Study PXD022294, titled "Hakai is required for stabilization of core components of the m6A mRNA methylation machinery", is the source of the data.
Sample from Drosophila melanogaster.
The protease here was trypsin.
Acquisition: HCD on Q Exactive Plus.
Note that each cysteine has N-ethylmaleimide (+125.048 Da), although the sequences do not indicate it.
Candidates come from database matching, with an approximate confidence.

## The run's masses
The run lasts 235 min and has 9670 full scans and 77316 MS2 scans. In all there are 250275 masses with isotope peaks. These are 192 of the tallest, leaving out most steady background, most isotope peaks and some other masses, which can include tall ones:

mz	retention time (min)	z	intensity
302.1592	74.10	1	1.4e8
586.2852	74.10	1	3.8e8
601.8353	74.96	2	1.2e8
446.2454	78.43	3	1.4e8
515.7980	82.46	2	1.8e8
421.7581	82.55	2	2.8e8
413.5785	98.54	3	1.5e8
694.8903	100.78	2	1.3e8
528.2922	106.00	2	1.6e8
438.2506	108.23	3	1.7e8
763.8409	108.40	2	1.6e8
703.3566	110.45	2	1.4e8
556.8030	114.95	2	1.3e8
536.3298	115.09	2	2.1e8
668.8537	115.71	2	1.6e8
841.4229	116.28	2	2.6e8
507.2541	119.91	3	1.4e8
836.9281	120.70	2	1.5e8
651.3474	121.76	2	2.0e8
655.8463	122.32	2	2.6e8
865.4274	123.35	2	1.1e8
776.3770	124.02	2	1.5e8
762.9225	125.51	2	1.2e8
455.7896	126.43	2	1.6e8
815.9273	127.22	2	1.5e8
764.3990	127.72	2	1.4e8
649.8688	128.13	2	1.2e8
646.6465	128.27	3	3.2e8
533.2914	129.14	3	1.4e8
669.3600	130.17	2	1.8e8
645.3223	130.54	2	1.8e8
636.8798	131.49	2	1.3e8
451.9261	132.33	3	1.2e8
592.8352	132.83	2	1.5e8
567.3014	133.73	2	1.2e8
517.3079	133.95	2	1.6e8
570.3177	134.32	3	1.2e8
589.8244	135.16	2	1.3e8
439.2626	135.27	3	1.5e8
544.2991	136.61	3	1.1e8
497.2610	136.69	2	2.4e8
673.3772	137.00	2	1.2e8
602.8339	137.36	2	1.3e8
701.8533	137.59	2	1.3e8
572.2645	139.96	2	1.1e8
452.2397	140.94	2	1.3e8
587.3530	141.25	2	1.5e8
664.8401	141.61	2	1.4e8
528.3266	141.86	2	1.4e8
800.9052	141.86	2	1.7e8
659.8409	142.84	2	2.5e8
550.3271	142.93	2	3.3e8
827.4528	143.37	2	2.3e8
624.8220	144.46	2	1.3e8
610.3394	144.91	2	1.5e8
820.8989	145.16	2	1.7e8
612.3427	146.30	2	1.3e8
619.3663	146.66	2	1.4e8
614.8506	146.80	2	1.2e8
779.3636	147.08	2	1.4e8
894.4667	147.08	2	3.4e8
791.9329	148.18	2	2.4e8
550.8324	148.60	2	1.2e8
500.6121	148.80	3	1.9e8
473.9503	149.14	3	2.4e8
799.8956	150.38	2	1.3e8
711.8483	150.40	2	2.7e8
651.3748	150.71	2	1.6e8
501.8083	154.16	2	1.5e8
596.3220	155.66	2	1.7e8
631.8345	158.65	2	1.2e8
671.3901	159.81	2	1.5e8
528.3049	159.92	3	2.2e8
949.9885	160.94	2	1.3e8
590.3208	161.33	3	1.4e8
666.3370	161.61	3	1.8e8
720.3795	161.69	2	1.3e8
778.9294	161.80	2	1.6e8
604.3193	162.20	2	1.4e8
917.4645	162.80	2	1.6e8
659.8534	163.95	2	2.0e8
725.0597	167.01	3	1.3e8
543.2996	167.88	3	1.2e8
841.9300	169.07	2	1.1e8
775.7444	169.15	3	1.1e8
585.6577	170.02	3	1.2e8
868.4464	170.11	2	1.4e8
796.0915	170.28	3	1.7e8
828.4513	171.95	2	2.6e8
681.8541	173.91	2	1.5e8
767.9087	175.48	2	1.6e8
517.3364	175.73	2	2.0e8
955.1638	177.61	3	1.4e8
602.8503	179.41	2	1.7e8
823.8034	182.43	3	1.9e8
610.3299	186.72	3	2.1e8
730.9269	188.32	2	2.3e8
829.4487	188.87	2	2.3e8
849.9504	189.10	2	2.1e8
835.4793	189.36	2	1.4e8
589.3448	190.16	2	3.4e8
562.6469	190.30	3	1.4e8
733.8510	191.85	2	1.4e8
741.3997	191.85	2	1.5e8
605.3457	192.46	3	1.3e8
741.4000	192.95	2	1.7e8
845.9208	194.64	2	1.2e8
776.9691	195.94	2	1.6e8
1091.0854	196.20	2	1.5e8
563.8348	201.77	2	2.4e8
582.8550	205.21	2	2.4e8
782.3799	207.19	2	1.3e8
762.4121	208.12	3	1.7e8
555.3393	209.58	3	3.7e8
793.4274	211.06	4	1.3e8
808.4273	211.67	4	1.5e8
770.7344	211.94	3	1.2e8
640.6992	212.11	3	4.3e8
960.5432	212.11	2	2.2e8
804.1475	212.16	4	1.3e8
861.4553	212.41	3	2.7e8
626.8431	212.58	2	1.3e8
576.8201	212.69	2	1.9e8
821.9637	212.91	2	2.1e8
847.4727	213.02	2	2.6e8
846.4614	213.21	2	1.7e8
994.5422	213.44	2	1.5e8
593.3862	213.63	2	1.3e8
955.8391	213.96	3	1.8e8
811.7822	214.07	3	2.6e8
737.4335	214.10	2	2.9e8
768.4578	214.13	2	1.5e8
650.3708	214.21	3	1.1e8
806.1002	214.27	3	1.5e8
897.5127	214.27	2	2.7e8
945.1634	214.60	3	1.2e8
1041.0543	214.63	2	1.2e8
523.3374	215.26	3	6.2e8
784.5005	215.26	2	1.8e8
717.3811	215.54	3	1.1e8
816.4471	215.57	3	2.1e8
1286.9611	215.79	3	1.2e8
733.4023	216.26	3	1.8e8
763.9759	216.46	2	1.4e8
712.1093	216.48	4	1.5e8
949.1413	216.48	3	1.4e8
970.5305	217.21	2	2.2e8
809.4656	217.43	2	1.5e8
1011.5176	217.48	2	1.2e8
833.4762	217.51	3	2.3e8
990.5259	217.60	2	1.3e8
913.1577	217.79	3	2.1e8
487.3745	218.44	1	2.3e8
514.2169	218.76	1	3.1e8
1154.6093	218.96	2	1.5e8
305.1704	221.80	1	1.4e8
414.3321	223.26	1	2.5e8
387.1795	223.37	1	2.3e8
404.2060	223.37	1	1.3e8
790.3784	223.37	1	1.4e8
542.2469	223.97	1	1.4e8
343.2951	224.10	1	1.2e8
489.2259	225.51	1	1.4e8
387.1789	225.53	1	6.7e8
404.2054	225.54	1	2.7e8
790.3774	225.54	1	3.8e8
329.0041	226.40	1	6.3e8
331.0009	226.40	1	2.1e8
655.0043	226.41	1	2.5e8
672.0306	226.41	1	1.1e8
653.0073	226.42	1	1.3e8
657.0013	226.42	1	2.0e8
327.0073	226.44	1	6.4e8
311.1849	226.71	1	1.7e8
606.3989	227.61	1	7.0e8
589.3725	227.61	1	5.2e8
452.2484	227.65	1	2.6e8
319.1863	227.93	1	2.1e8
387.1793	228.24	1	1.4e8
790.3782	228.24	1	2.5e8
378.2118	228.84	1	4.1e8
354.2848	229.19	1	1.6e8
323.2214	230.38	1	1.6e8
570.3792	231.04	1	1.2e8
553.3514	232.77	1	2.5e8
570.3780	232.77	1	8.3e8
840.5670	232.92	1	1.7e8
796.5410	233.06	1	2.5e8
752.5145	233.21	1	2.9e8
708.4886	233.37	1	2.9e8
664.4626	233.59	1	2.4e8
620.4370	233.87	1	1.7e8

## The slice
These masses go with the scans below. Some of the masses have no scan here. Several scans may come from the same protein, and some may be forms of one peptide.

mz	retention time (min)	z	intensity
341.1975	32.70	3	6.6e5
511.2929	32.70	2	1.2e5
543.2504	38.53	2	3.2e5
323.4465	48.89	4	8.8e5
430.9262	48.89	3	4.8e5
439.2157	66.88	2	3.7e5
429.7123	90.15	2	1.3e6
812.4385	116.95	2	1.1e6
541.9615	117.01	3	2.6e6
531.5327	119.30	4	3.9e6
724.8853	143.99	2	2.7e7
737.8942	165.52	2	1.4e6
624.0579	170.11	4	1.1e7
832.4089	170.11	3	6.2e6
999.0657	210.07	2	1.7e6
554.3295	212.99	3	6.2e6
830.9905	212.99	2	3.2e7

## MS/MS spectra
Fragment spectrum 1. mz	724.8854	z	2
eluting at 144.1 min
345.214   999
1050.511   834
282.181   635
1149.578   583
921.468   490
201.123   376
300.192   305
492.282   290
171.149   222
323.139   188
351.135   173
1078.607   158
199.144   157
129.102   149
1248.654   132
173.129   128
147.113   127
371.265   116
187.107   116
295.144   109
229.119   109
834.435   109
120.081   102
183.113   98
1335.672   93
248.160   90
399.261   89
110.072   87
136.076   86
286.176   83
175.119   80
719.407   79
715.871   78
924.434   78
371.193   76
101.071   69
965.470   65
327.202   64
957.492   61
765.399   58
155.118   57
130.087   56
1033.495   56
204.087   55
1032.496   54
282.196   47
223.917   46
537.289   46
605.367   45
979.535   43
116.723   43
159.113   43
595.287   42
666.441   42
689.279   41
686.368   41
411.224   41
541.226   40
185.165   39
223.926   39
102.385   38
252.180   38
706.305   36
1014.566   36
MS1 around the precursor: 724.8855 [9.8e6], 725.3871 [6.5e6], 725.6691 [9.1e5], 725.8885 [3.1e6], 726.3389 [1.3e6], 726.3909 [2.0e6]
Call: LSVVESDNLFPTK (almost certain, 99%)
From: Nuclear pore membrane glycoprotein 210 (Gp210, A1Z6H7)
Fragment assignments:
345.214	y3
1050.511	y9
282.181	b3-H2O
1149.578	y10
921.468	y8
201.123	b2
300.192	b3
492.282	y4
171.149	VV-CO internal
199.144	VV internal
129.102	y1-H2O
1248.654	y11
173.129	a2
147.113	y1
371.265	a4
187.107	SV internal
229.119	VE internal
834.435	y7
120.081	immonium F
183.113	b2-H2O
1335.672	y12
248.160	y2
399.261	b4
286.176	SVV internal
719.407	y6
327.202	y3-H2O
957.492	b9
130.087	y1-NH3
1033.495	y9-H2O M+1
1032.496	y9-H2O
605.367	y5
159.113	SV-CO internal

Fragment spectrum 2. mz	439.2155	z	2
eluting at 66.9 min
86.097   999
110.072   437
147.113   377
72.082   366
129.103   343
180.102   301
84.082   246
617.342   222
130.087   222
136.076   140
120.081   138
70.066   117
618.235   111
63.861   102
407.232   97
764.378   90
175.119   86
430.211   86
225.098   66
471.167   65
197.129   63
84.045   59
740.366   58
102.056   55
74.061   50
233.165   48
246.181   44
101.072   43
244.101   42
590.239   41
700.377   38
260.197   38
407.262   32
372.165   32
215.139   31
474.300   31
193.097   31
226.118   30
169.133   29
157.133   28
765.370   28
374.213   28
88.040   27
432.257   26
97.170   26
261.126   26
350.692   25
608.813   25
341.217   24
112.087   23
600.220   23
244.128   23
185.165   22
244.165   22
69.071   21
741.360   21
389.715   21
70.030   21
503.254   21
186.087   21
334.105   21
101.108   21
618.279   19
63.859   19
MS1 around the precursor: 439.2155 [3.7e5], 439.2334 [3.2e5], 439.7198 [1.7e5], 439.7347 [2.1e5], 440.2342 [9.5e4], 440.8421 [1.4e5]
Call: HSMDFIK (almost certain, 99%)
From: Nuclear pore membrane glycoprotein 210 (Gp210, A1Z6H7)
Fragment assignments:
86.097	immonium L/I
110.072	immonium H
147.113	y1
129.103	y1-H2O
84.082	immonium K-NH3
130.087	y1-NH3
120.081	immonium F
618.235	b5
430.211	p-H2O++
225.098	b2
471.167	b4
740.366	y6
590.239	a5
260.197	y2
407.262	y3
88.040	immonium D
600.220	b5-H2O
334.105	SMD internal
101.108	immonium K

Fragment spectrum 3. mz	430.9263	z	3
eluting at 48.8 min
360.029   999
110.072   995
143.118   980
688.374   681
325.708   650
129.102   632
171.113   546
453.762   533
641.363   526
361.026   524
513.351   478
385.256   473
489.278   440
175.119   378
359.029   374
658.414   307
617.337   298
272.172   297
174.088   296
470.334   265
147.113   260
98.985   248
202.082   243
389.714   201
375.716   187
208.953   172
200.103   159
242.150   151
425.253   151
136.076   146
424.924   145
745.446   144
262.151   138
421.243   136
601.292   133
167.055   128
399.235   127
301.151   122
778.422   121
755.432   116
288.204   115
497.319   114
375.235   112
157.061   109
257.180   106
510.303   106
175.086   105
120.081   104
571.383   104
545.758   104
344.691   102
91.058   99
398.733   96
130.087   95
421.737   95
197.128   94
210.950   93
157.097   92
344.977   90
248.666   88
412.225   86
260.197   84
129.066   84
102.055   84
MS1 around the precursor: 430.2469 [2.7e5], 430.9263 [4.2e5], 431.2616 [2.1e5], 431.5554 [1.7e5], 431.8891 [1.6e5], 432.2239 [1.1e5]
Call: LRELEHKIPR (almost certain, 99%)
From: Nuclear pore membrane glycoprotein 210 (Gp210, A1Z6H7)
Fragment assignments:
110.072	immonium H
325.708	y5++
453.762	b7++
641.363	b5
513.351	y4
385.256	y3
175.119	y1
272.172	y2
389.714	b6++
425.253	p-NH3+++
424.924	p-H2O+++
399.235	b3
778.422	b6
257.180	y4++
510.303	b8++
248.666	y4-NH3++
102.055	immonium E
Likely co-fragmented peptide: GLAQNISR [z=2] - b2 171.113, b3 242.150, y2 262.151, y3 375.235, y4 489.278, y5 617.337, y6 688.374

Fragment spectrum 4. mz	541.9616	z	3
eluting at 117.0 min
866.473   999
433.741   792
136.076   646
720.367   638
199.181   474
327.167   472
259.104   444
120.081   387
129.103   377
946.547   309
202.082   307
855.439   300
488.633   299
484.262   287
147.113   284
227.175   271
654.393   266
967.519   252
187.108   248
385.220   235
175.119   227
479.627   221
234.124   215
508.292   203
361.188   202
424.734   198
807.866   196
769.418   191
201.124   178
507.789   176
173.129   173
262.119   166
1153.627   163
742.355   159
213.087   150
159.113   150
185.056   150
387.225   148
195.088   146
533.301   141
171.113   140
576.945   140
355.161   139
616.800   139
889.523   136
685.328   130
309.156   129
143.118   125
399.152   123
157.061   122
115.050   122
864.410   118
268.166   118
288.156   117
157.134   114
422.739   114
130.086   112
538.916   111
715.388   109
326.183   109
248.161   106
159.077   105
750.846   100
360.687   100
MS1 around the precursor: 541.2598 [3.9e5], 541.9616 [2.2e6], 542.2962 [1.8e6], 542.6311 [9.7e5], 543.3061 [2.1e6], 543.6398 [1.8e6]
Call: SNGIVSVTPDGLVHTK (almost certain, 99%)
From: Nuclear pore membrane glycoprotein 210 (Gp210, A1Z6H7)
Fragment assignments:
866.473	y8
433.741	y8++
259.104	b3
129.103	y1-H2O
202.082	b2
484.262	y9++
147.113	y1
654.393	y6
967.519	y9
385.220	y3
424.734	y8-H2O++
769.418	y7
1153.627	y11
185.056	b2-NH3
387.225	VSVT internal
355.161	b4-NH3
288.156	SVT internal
130.086	y1-NH3
248.161	y2

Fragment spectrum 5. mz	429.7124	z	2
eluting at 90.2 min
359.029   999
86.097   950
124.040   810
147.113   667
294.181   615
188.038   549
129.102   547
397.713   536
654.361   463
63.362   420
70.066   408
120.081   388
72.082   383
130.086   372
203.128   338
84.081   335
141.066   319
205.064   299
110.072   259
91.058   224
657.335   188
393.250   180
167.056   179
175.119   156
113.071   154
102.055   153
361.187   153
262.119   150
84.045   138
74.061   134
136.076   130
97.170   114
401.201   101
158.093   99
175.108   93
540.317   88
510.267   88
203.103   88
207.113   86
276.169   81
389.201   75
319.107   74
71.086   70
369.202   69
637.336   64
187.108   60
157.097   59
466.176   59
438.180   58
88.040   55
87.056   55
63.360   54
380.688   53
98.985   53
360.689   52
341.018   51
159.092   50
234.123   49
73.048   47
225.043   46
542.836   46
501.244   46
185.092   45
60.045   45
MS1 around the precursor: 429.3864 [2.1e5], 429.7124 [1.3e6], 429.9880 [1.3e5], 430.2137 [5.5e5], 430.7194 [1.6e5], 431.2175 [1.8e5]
Call: GM[Oxidation]NFVFK (almost certain, 99%)
From: Nuclear pore membrane glycoprotein 210 (Gp210, A1Z6H7)
Fragment assignments:
147.113	y1
294.181	y2
129.102	y1-H2O
397.713	p-CH4SO++
654.361	y5
120.081	immonium F
72.082	immonium V
130.086	y1-NH3
84.081	immonium K-NH3
141.066	b2-CH4SO
205.064	b2
393.250	y3
361.187	NFV internal
401.201	y6++
540.317	y4
276.169	y2-H2O
319.107	b3
369.202	y6-CH4SO++
637.336	y5-NH3
466.176	b4
438.180	a4
87.056	immonium N
501.244	b5-CH4SO

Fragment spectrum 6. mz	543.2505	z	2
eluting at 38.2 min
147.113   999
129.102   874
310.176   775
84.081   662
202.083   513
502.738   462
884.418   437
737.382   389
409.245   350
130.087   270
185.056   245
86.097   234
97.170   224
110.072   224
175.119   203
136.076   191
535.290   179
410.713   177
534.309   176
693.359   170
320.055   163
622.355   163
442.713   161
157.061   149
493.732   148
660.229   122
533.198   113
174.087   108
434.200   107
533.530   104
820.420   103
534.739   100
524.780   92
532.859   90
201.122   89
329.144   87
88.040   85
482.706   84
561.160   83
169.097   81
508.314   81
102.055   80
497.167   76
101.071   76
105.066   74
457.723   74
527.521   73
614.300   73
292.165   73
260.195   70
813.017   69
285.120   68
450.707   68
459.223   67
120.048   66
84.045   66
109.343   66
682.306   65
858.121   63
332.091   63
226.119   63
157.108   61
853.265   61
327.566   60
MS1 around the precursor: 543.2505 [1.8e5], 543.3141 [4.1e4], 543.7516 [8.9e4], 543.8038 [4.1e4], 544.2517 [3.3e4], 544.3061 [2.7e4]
Call: SNM[Oxidation]DNVVYK (almost certain, 99%)
From: Nuclear pore membrane glycoprotein 210 (Gp210, A1Z6H7)
Fragment assignments:
147.113	y1
129.102	y1-H2O
310.176	y2
84.081	immonium K-NH3
202.083	b2
884.418	y7
737.382	y6
409.245	y3
130.087	y1-NH3
185.056	b2-NH3
136.076	immonium Y
410.713	y7-CH4SO++
622.355	y5
442.713	y7++
660.229	b6-NH3
174.087	a2
434.200	y7-NH3++
820.420	y7-CH4SO
534.739	p-NH3++
329.144	DNV internal
88.040	immonium D
561.160	b5-NH3
508.314	y4
292.165	y2-H2O
285.120	b3-CH4SO
332.091	b3-NH3

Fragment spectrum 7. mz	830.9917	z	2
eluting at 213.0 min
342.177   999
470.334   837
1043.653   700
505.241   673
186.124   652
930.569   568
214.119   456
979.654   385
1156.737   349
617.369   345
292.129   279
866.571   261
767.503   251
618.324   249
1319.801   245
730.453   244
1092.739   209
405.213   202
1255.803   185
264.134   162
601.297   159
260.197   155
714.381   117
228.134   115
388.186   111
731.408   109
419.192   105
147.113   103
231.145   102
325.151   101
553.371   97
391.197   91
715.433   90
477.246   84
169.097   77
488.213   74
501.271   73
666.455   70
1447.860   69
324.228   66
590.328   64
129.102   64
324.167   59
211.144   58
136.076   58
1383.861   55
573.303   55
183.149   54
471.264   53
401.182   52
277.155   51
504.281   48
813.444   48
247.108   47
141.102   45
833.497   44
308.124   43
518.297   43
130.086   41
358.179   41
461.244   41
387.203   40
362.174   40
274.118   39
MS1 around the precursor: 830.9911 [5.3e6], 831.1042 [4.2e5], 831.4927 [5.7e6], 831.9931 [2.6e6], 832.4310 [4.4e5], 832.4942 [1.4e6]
Call: NVQYILVTLM[Oxidation]PILK (almost certain, 99%)
From: Nuclear pore membrane glycoprotein 210 (Gp210, A1Z6H7)
Fragment assignments:
342.177	b3
470.334	y4
1043.653	y9
505.241	b4
186.124	a2
930.569	y8
214.119	b2
979.654	y9-CH4SO
1156.737	y10
617.369	y5
292.129	QY internal
866.571	y8-CH4SO
767.503	y7-CH4SO
618.324	b5
1319.801	y11
730.453	y6
1092.739	y10-CH4SO
405.213	QYI internal
1255.803	y11-CH4SO
264.134	QY-CO internal
601.297	b5-NH3
260.197	y2
714.381	b6-NH3
228.134	VQ internal
731.408	b6
147.113	y1
325.151	b3-NH3
553.371	y5-CH4SO
391.197	VQY internal
715.433	y12-H2O++
477.246	a4
488.213	b4-NH3
666.455	y6-CH4SO
1447.860	y12
324.228	PIL internal
590.328	a5
129.102	y1-H2O
324.167	b3-H2O
211.144	PI internal
136.076	immonium Y
1383.861	y12-CH4SO
183.149	PI-CO internal
471.264	LM[Oxidation]PI internal
277.155	YI internal
504.281	VQYI internal
813.444	b7-NH3
518.297	QYIL internal
130.086	y1-NH3
358.179	LM[Oxidation]P internal
461.244	VTLM[Oxidation] internal
362.174	TLM[Oxidation] internal

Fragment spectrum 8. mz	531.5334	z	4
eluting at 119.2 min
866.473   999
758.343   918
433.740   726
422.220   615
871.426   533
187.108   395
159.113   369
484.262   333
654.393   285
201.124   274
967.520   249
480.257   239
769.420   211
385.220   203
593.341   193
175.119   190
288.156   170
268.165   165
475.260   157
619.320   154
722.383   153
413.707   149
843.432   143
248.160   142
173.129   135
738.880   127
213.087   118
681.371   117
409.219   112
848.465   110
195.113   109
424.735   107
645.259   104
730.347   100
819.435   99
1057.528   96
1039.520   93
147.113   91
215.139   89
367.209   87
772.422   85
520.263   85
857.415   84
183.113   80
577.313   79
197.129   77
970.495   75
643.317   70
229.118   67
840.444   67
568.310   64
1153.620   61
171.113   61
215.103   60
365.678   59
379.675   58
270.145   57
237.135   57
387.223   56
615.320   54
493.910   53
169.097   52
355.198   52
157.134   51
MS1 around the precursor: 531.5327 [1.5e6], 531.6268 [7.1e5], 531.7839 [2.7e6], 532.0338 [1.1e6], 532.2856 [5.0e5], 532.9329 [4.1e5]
Against scan 4, this peptide measures about 499.24 Da heavier. Shared peaks include that scan's y3, y6, y7, y8, y8++, y9, y9++ and y11. Moved by the same mass: scan 4's b3 to 758.343 (b7 here).
Call: LDDRSNGIVSVTPDGLVHTK (almost certain, 99%)
From: Nuclear pore membrane glycoprotein 210 (Gp210, A1Z6H7)
Fragment assignments:
866.473	y8
758.343	b7
433.740	y8++
871.426	b8
187.108	VS internal
159.113	VS-CO internal
484.262	y9++
654.393	y6
201.124	a2
967.520	y9
769.420	y7
385.220	y3
288.156	SVT internal
475.260	y9-H2O++
619.320	PDGLVH internal
843.432	a8
248.160	y2
213.087	PD internal
848.465	y8-H2O
424.735	y8-H2O++
730.347	a7
1057.528	b10
1039.520	b10-H2O
147.113	y1
367.209	y3-H2O
520.263	b10-H2O++
577.313	y11++
970.495	b9
229.118	b2
568.310	y11-H2O++
1153.620	y11
171.113	GI internal
379.675	b7++
270.145	SVT-H2O internal
237.135	VH internal
387.223	VSVT internal
169.097	VS-H2O internal

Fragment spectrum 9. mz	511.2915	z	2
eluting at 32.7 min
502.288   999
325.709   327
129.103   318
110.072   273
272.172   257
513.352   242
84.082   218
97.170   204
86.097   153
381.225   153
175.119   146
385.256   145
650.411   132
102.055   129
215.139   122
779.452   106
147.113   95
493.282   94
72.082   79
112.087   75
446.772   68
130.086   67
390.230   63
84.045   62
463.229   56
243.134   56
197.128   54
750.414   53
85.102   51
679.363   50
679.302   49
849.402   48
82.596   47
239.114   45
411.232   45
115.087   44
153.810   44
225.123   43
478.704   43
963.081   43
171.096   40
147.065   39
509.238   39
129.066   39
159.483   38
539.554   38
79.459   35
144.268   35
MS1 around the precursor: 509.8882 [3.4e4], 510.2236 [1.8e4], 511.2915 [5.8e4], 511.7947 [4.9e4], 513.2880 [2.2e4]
Compared with scan 3, the neutral mass is about 269.19 Da lighter. The peaks in common include scan 3's y1, y2, y3, y4 and y5++. Moved by the same mass: scan 3's b6 to 509.238 (b4 here).
Call: ELEHKIPR (almost certain, 99%)
From: Nuclear pore membrane glycoprotein 210 (Gp210, A1Z6H7)
Fragment assignments:
502.288	p-H2O++
325.709	y5++
110.072	immonium H
272.172	y2
513.352	y4
84.082	immonium K-NH3
86.097	immonium L/I
381.225	y6-H2O++
175.119	y1
385.256	y3
650.411	y5
102.055	a1
215.139	a2
779.452	y6
112.087	immonium R-NH3
446.772	y7++
390.230	y6++
84.045	immonium E-H2O
243.134	b2
750.414	b6
225.123	b2-H2O
509.238	b4

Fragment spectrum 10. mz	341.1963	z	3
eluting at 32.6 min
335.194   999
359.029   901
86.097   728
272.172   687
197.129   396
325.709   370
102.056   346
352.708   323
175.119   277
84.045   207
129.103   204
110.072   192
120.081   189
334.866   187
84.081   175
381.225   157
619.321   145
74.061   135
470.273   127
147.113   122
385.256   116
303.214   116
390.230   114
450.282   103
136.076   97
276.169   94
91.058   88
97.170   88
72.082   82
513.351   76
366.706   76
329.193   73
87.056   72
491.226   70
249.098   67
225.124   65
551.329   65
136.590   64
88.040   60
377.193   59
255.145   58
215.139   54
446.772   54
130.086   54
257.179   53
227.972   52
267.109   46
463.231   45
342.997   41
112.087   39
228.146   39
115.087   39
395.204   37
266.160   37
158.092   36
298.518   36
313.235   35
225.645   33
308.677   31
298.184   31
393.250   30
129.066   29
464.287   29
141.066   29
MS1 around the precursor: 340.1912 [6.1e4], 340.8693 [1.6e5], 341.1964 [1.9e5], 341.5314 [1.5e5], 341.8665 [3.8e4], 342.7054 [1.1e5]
Same neutral mass as scan 9, in a different charge state and at about the same time. Shared peaks include scan 9's y1, y2, y3, y4, y5++, y6++ and y7++.
Call: ELEHKIPR (almost certain, 99%)
From: Nuclear pore membrane glycoprotein 210 (Gp210, A1Z6H7)
Fragment assignments:
335.194	p-H2O+++
86.097	immonium L/I
272.172	y2
325.709	y5++
102.056	a1
175.119	y1
84.045	immonium E-H2O
110.072	immonium H
84.081	immonium K-NH3
381.225	y6-H2O++
619.321	b5-H2O
385.256	y3
390.230	y6++
513.351	y4
366.706	b6-H2O++
491.226	b4-H2O
249.098	EH-H2O internal
225.124	b2-H2O
136.590	y2++
377.193	EHK-H2O internal
255.145	y2-NH3
215.139	a2
446.772	y7++
257.179	y4++
267.109	EH internal
112.087	immonium R-NH3
395.204	EHK internal
266.160	HK internal
158.092	y1-NH3
298.184	y7+++

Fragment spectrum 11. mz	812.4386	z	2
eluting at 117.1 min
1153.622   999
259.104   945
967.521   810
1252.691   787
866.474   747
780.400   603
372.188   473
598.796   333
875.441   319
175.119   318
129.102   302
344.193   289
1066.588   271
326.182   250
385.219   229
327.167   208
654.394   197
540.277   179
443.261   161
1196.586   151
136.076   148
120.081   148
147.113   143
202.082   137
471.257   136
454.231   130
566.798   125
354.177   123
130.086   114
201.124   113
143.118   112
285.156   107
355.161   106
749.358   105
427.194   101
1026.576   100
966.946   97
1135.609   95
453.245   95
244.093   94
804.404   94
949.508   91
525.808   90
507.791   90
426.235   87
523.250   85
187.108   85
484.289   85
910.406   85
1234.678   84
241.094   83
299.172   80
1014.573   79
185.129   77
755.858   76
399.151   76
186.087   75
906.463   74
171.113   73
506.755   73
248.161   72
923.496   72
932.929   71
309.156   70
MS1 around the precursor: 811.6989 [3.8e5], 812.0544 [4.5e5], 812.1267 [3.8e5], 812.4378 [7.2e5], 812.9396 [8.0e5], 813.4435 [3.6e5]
The same neutral mass as scan 4, at another charge and at about the same time. The peaks in common include that scan's b3, y1, y2, y3, y6, y8, y9 and y11.
Call: SNGIVSVTPDGLVHTK (almost certain, 99%)
From: Nuclear pore membrane glycoprotein 210 (Gp210, A1Z6H7)
Fragment assignments:
1153.622	y11
259.104	b3
967.521	y9
1252.691	y12
866.474	y8
372.188	b4
129.102	y1-H2O
344.193	a4
1066.588	y10
385.219	y3
654.394	y6
540.277	b6-H2O
443.261	a5
147.113	y1
202.082	b2
471.257	b5
454.231	b5-NH3
354.177	b4-H2O
130.086	y1-NH3
201.124	VT internal
143.118	GI-CO internal
285.156	NGI internal
355.161	b4-NH3
1135.609	y11-H2O
453.245	b5-H2O
949.508	y9-H2O
187.108	VS internal
484.289	y4
1234.678	y12-H2O
241.094	b3-H2O
171.113	GI internal
248.161	y2

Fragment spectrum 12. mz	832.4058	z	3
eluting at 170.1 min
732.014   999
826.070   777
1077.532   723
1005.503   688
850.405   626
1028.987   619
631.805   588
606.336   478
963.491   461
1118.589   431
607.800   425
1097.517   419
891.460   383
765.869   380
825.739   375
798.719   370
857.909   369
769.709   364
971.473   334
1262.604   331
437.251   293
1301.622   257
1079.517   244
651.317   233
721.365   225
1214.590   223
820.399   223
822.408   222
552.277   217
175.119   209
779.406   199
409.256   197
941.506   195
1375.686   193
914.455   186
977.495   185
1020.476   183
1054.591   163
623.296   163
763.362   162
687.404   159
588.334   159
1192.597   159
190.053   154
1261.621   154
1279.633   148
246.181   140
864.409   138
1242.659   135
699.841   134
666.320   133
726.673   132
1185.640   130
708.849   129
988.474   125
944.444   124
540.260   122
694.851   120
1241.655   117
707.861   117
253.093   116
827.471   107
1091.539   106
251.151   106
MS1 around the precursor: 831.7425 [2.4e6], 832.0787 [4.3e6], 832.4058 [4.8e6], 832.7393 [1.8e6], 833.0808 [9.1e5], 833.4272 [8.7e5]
Call: VSLHDNLGNELSHNIEDFNGLR selected as M+2 (highly likely, 90%)
From: Nuclear pore membrane glycoprotein 210 (Gp210, A1Z6H7)
Fragment assignments:
732.014	y19+++
826.070	p-NH3+++
1077.532	y9
850.405	y7
1028.987	y18++
631.805	b12-NH3++
606.336	y5
963.491	y8
607.800	y10++
1097.517	y19++
765.869	b14++
825.739	p-H2O+++
798.719	y21+++
857.909	y15++
769.709	y20+++
971.473	y17++
1262.604	b12-NH3
437.251	b4
1301.622	y11
1079.517	b10
651.317	y11++
721.365	y6
1214.590	y10
820.399	y14-H2O++
822.408	b15++
552.277	b5
175.119	y1
779.406	b7
409.256	a4
914.455	y16++
1020.476	y18-NH3++
1192.597	b11
1261.621	b12-H2O
1279.633	b12
699.841	b13-H2O++
666.320	b6
708.849	b13++
944.444	b17++
540.260	b10++
707.861	y12++
253.093	HD internal
251.151	LH internal

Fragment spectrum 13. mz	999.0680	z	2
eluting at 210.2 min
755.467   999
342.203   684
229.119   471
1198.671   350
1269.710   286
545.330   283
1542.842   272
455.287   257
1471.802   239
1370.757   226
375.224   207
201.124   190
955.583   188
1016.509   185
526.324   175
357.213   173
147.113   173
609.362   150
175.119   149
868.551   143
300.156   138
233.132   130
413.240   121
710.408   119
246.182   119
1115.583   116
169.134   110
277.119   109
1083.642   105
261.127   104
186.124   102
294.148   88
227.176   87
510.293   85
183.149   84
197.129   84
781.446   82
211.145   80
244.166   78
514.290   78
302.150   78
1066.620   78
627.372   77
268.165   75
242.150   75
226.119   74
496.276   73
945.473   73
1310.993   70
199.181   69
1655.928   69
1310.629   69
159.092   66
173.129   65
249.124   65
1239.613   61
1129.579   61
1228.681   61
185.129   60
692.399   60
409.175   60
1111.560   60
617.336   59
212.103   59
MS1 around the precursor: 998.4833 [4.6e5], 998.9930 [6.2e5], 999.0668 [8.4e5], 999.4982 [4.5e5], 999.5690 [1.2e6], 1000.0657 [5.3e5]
Call: DLIIATTADQSLPIGIEVK (highly likely, 90%)
From: Nuclear pore membrane glycoprotein 210 (Gp210, A1Z6H7)
Fragment assignments:
755.467	y7
342.203	b3
229.119	b2
1198.671	y11
1269.710	y12
545.330	y5
1542.842	y15
455.287	b4
1471.802	y14
1370.757	y13
375.224	y3
201.124	a2
955.583	y9
526.324	b5
357.213	y3-H2O
147.113	y1
609.362	b6-H2O
868.551	y8
300.156	GIE internal
413.240	IGIE internal
710.408	b7-H2O
246.182	y2
1083.642	y10
227.176	LI internal
510.293	PIGIE internal
183.149	LP-CO internal
781.446	b8-H2O
211.145	LP internal
1066.620	y10-NH3
627.372	b6
268.165	PIG internal
199.181	LI-CO internal
1655.928	y16
1129.579	b11
185.129	IA internal
1111.560	b11-H2O

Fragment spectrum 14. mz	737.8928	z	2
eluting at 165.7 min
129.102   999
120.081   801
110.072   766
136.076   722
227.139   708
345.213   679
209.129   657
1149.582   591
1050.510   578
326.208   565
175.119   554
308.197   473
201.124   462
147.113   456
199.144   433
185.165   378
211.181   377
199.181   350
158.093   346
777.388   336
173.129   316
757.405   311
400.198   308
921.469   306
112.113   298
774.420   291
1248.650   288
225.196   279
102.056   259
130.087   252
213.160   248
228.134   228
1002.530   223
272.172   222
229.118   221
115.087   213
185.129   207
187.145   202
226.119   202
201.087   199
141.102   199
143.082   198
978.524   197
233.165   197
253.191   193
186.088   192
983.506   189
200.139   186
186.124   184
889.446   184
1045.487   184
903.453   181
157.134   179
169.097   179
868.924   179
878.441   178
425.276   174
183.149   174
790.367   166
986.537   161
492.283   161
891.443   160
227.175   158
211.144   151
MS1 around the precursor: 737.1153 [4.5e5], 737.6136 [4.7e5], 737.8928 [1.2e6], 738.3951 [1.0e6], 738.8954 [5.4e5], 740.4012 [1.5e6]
Relative to scan 1, the neutral mass is about 26.01 Da heavier. The peaks in common include scan 1's y1, y3, y4, y8, y9, y10 and y11. Shifted by that mass: scan 1's b2 to 227.139, b3 to 326.208, b4 to 425.276, b9 to 983.506.
Call: [Delta:H(2)C(2)]-LSVVESDNLFPTK (highly likely, 85%)
From: Nuclear pore membrane glycoprotein 210 (Gp210, A1Z6H7)
Fragment assignments:
129.102	y1-H2O
120.081	immonium F
227.139	b2
345.213	y3
209.129	b2-H2O
1149.582	y10
1050.510	y9
326.208	b3
308.197	b3-H2O
147.113	y1
199.144	a2
921.469	y8
112.113	a1
1248.650	y11
102.056	immonium E
130.087	y1-NH3
983.506	b9
903.453	y8-H2O
425.276	b4
492.283	y4

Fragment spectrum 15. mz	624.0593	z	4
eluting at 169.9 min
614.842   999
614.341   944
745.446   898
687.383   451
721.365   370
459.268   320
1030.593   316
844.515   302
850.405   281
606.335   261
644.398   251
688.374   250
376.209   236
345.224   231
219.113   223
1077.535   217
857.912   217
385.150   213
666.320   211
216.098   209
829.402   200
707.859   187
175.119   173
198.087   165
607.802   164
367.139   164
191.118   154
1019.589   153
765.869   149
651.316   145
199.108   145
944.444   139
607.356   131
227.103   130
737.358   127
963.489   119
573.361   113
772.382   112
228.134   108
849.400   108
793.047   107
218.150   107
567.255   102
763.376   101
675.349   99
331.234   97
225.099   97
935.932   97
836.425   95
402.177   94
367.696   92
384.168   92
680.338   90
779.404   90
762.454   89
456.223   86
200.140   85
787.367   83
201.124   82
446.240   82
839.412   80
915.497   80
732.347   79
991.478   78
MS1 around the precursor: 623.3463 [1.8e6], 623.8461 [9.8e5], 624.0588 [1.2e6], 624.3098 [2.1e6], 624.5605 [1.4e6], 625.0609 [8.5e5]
Call: VSLHDNLGNELSHNIEDFNGLR (almost certain, 99%)
From: Nuclear pore membrane glycoprotein 210 (Gp210, A1Z6H7)
Fragment assignments:
721.365	y6
459.268	y4
850.405	y7
606.335	y5
345.224	y3
1077.535	y9
857.912	y15++
666.320	b6
829.402	y14++
707.859	y12++
175.119	y1
607.802	y10++
367.139	HDN internal
765.869	b14++
651.316	y11++
944.444	b17++
963.489	y8
772.382	y13++
849.400	y15-NH3++
763.376	y13-H2O++
935.932	b17-NH3++
836.425	b8
779.404	b7

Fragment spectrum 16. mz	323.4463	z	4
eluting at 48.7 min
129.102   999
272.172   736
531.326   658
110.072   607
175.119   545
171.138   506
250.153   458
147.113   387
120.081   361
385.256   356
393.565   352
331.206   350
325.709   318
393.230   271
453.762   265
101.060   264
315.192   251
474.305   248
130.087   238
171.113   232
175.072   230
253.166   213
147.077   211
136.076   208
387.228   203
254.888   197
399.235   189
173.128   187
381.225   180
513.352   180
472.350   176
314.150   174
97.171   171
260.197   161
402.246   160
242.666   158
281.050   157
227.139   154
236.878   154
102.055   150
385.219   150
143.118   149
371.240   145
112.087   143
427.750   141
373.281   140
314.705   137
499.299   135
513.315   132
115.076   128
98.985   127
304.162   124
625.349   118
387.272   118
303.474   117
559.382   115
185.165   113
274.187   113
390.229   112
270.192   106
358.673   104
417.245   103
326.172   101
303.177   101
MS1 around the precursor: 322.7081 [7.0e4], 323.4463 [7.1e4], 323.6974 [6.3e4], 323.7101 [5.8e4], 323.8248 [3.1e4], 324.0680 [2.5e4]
Same neutral mass as scan 3, in a different charge state and at about the same time. The peaks in common include scan 3's b3, b7++, y1, y2, y3, y4 and y5++.
Call: LRELEHKIPR (almost certain, 99%)
From: Nuclear pore membrane glycoprotein 210 (Gp210, A1Z6H7)
Fragment assignments:
272.172	y2
110.072	immonium H
175.119	y1
385.256	y3
393.565	y9+++ M+1
325.709	y5++
393.230	y9+++
453.762	b7++
253.166	b2-NH3
399.235	b3
381.225	b3-H2O
513.352	y4
102.055	immonium E
371.240	a3
112.087	immonium R-NH3
390.229	y6++
270.192	b2

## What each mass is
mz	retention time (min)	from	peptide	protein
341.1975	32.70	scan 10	ELEHKIPR	Gp210
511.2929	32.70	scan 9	ELEHKIPR	Gp210
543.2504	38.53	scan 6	SNM[Oxidation]DNVVYK	Gp210
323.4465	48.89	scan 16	LRELEHKIPR	Gp210
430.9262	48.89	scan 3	LRELEHKIPR	Gp210
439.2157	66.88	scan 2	HSMDFIK	Gp210
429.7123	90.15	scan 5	GM[Oxidation]NFVFK	Gp210
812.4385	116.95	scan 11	SNGIVSVTPDGLVHTK	Gp210
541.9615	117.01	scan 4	SNGIVSVTPDGLVHTK	Gp210
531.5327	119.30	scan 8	LDDRSNGIVSVTPDGLVHTK	Gp210
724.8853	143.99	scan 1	LSVVESDNLFPTK	Gp210
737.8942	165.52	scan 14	[Delta:H(2)C(2)]-LSVVESDNLFPTK	Gp210
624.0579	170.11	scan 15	VSLHDNLGNELSHNIEDFNGLR	Gp210
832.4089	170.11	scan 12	VSLHDNLGNELSHNIEDFNGLR selected as M+2	Gp210
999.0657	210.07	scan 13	DLIIATTADQSLPIGIEVK	Gp210
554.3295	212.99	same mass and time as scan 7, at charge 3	NVQYILVTLM[Oxidation]PILK	Gp210
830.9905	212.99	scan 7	NVQYILVTLM[Oxidation]PILK	Gp210

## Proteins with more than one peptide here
- Scans 1, 2, 3, 4, 5, 6, 7, 8, 9, 10, 11, 12, 13, 14, 15 and 16: 11 peptides of Nuclear pore membrane glycoprotein 210 (Gp210, A1Z6H7). These scans cover residues 1291-1319, 1325-1396 and 1439-1458 of its 1876 residues.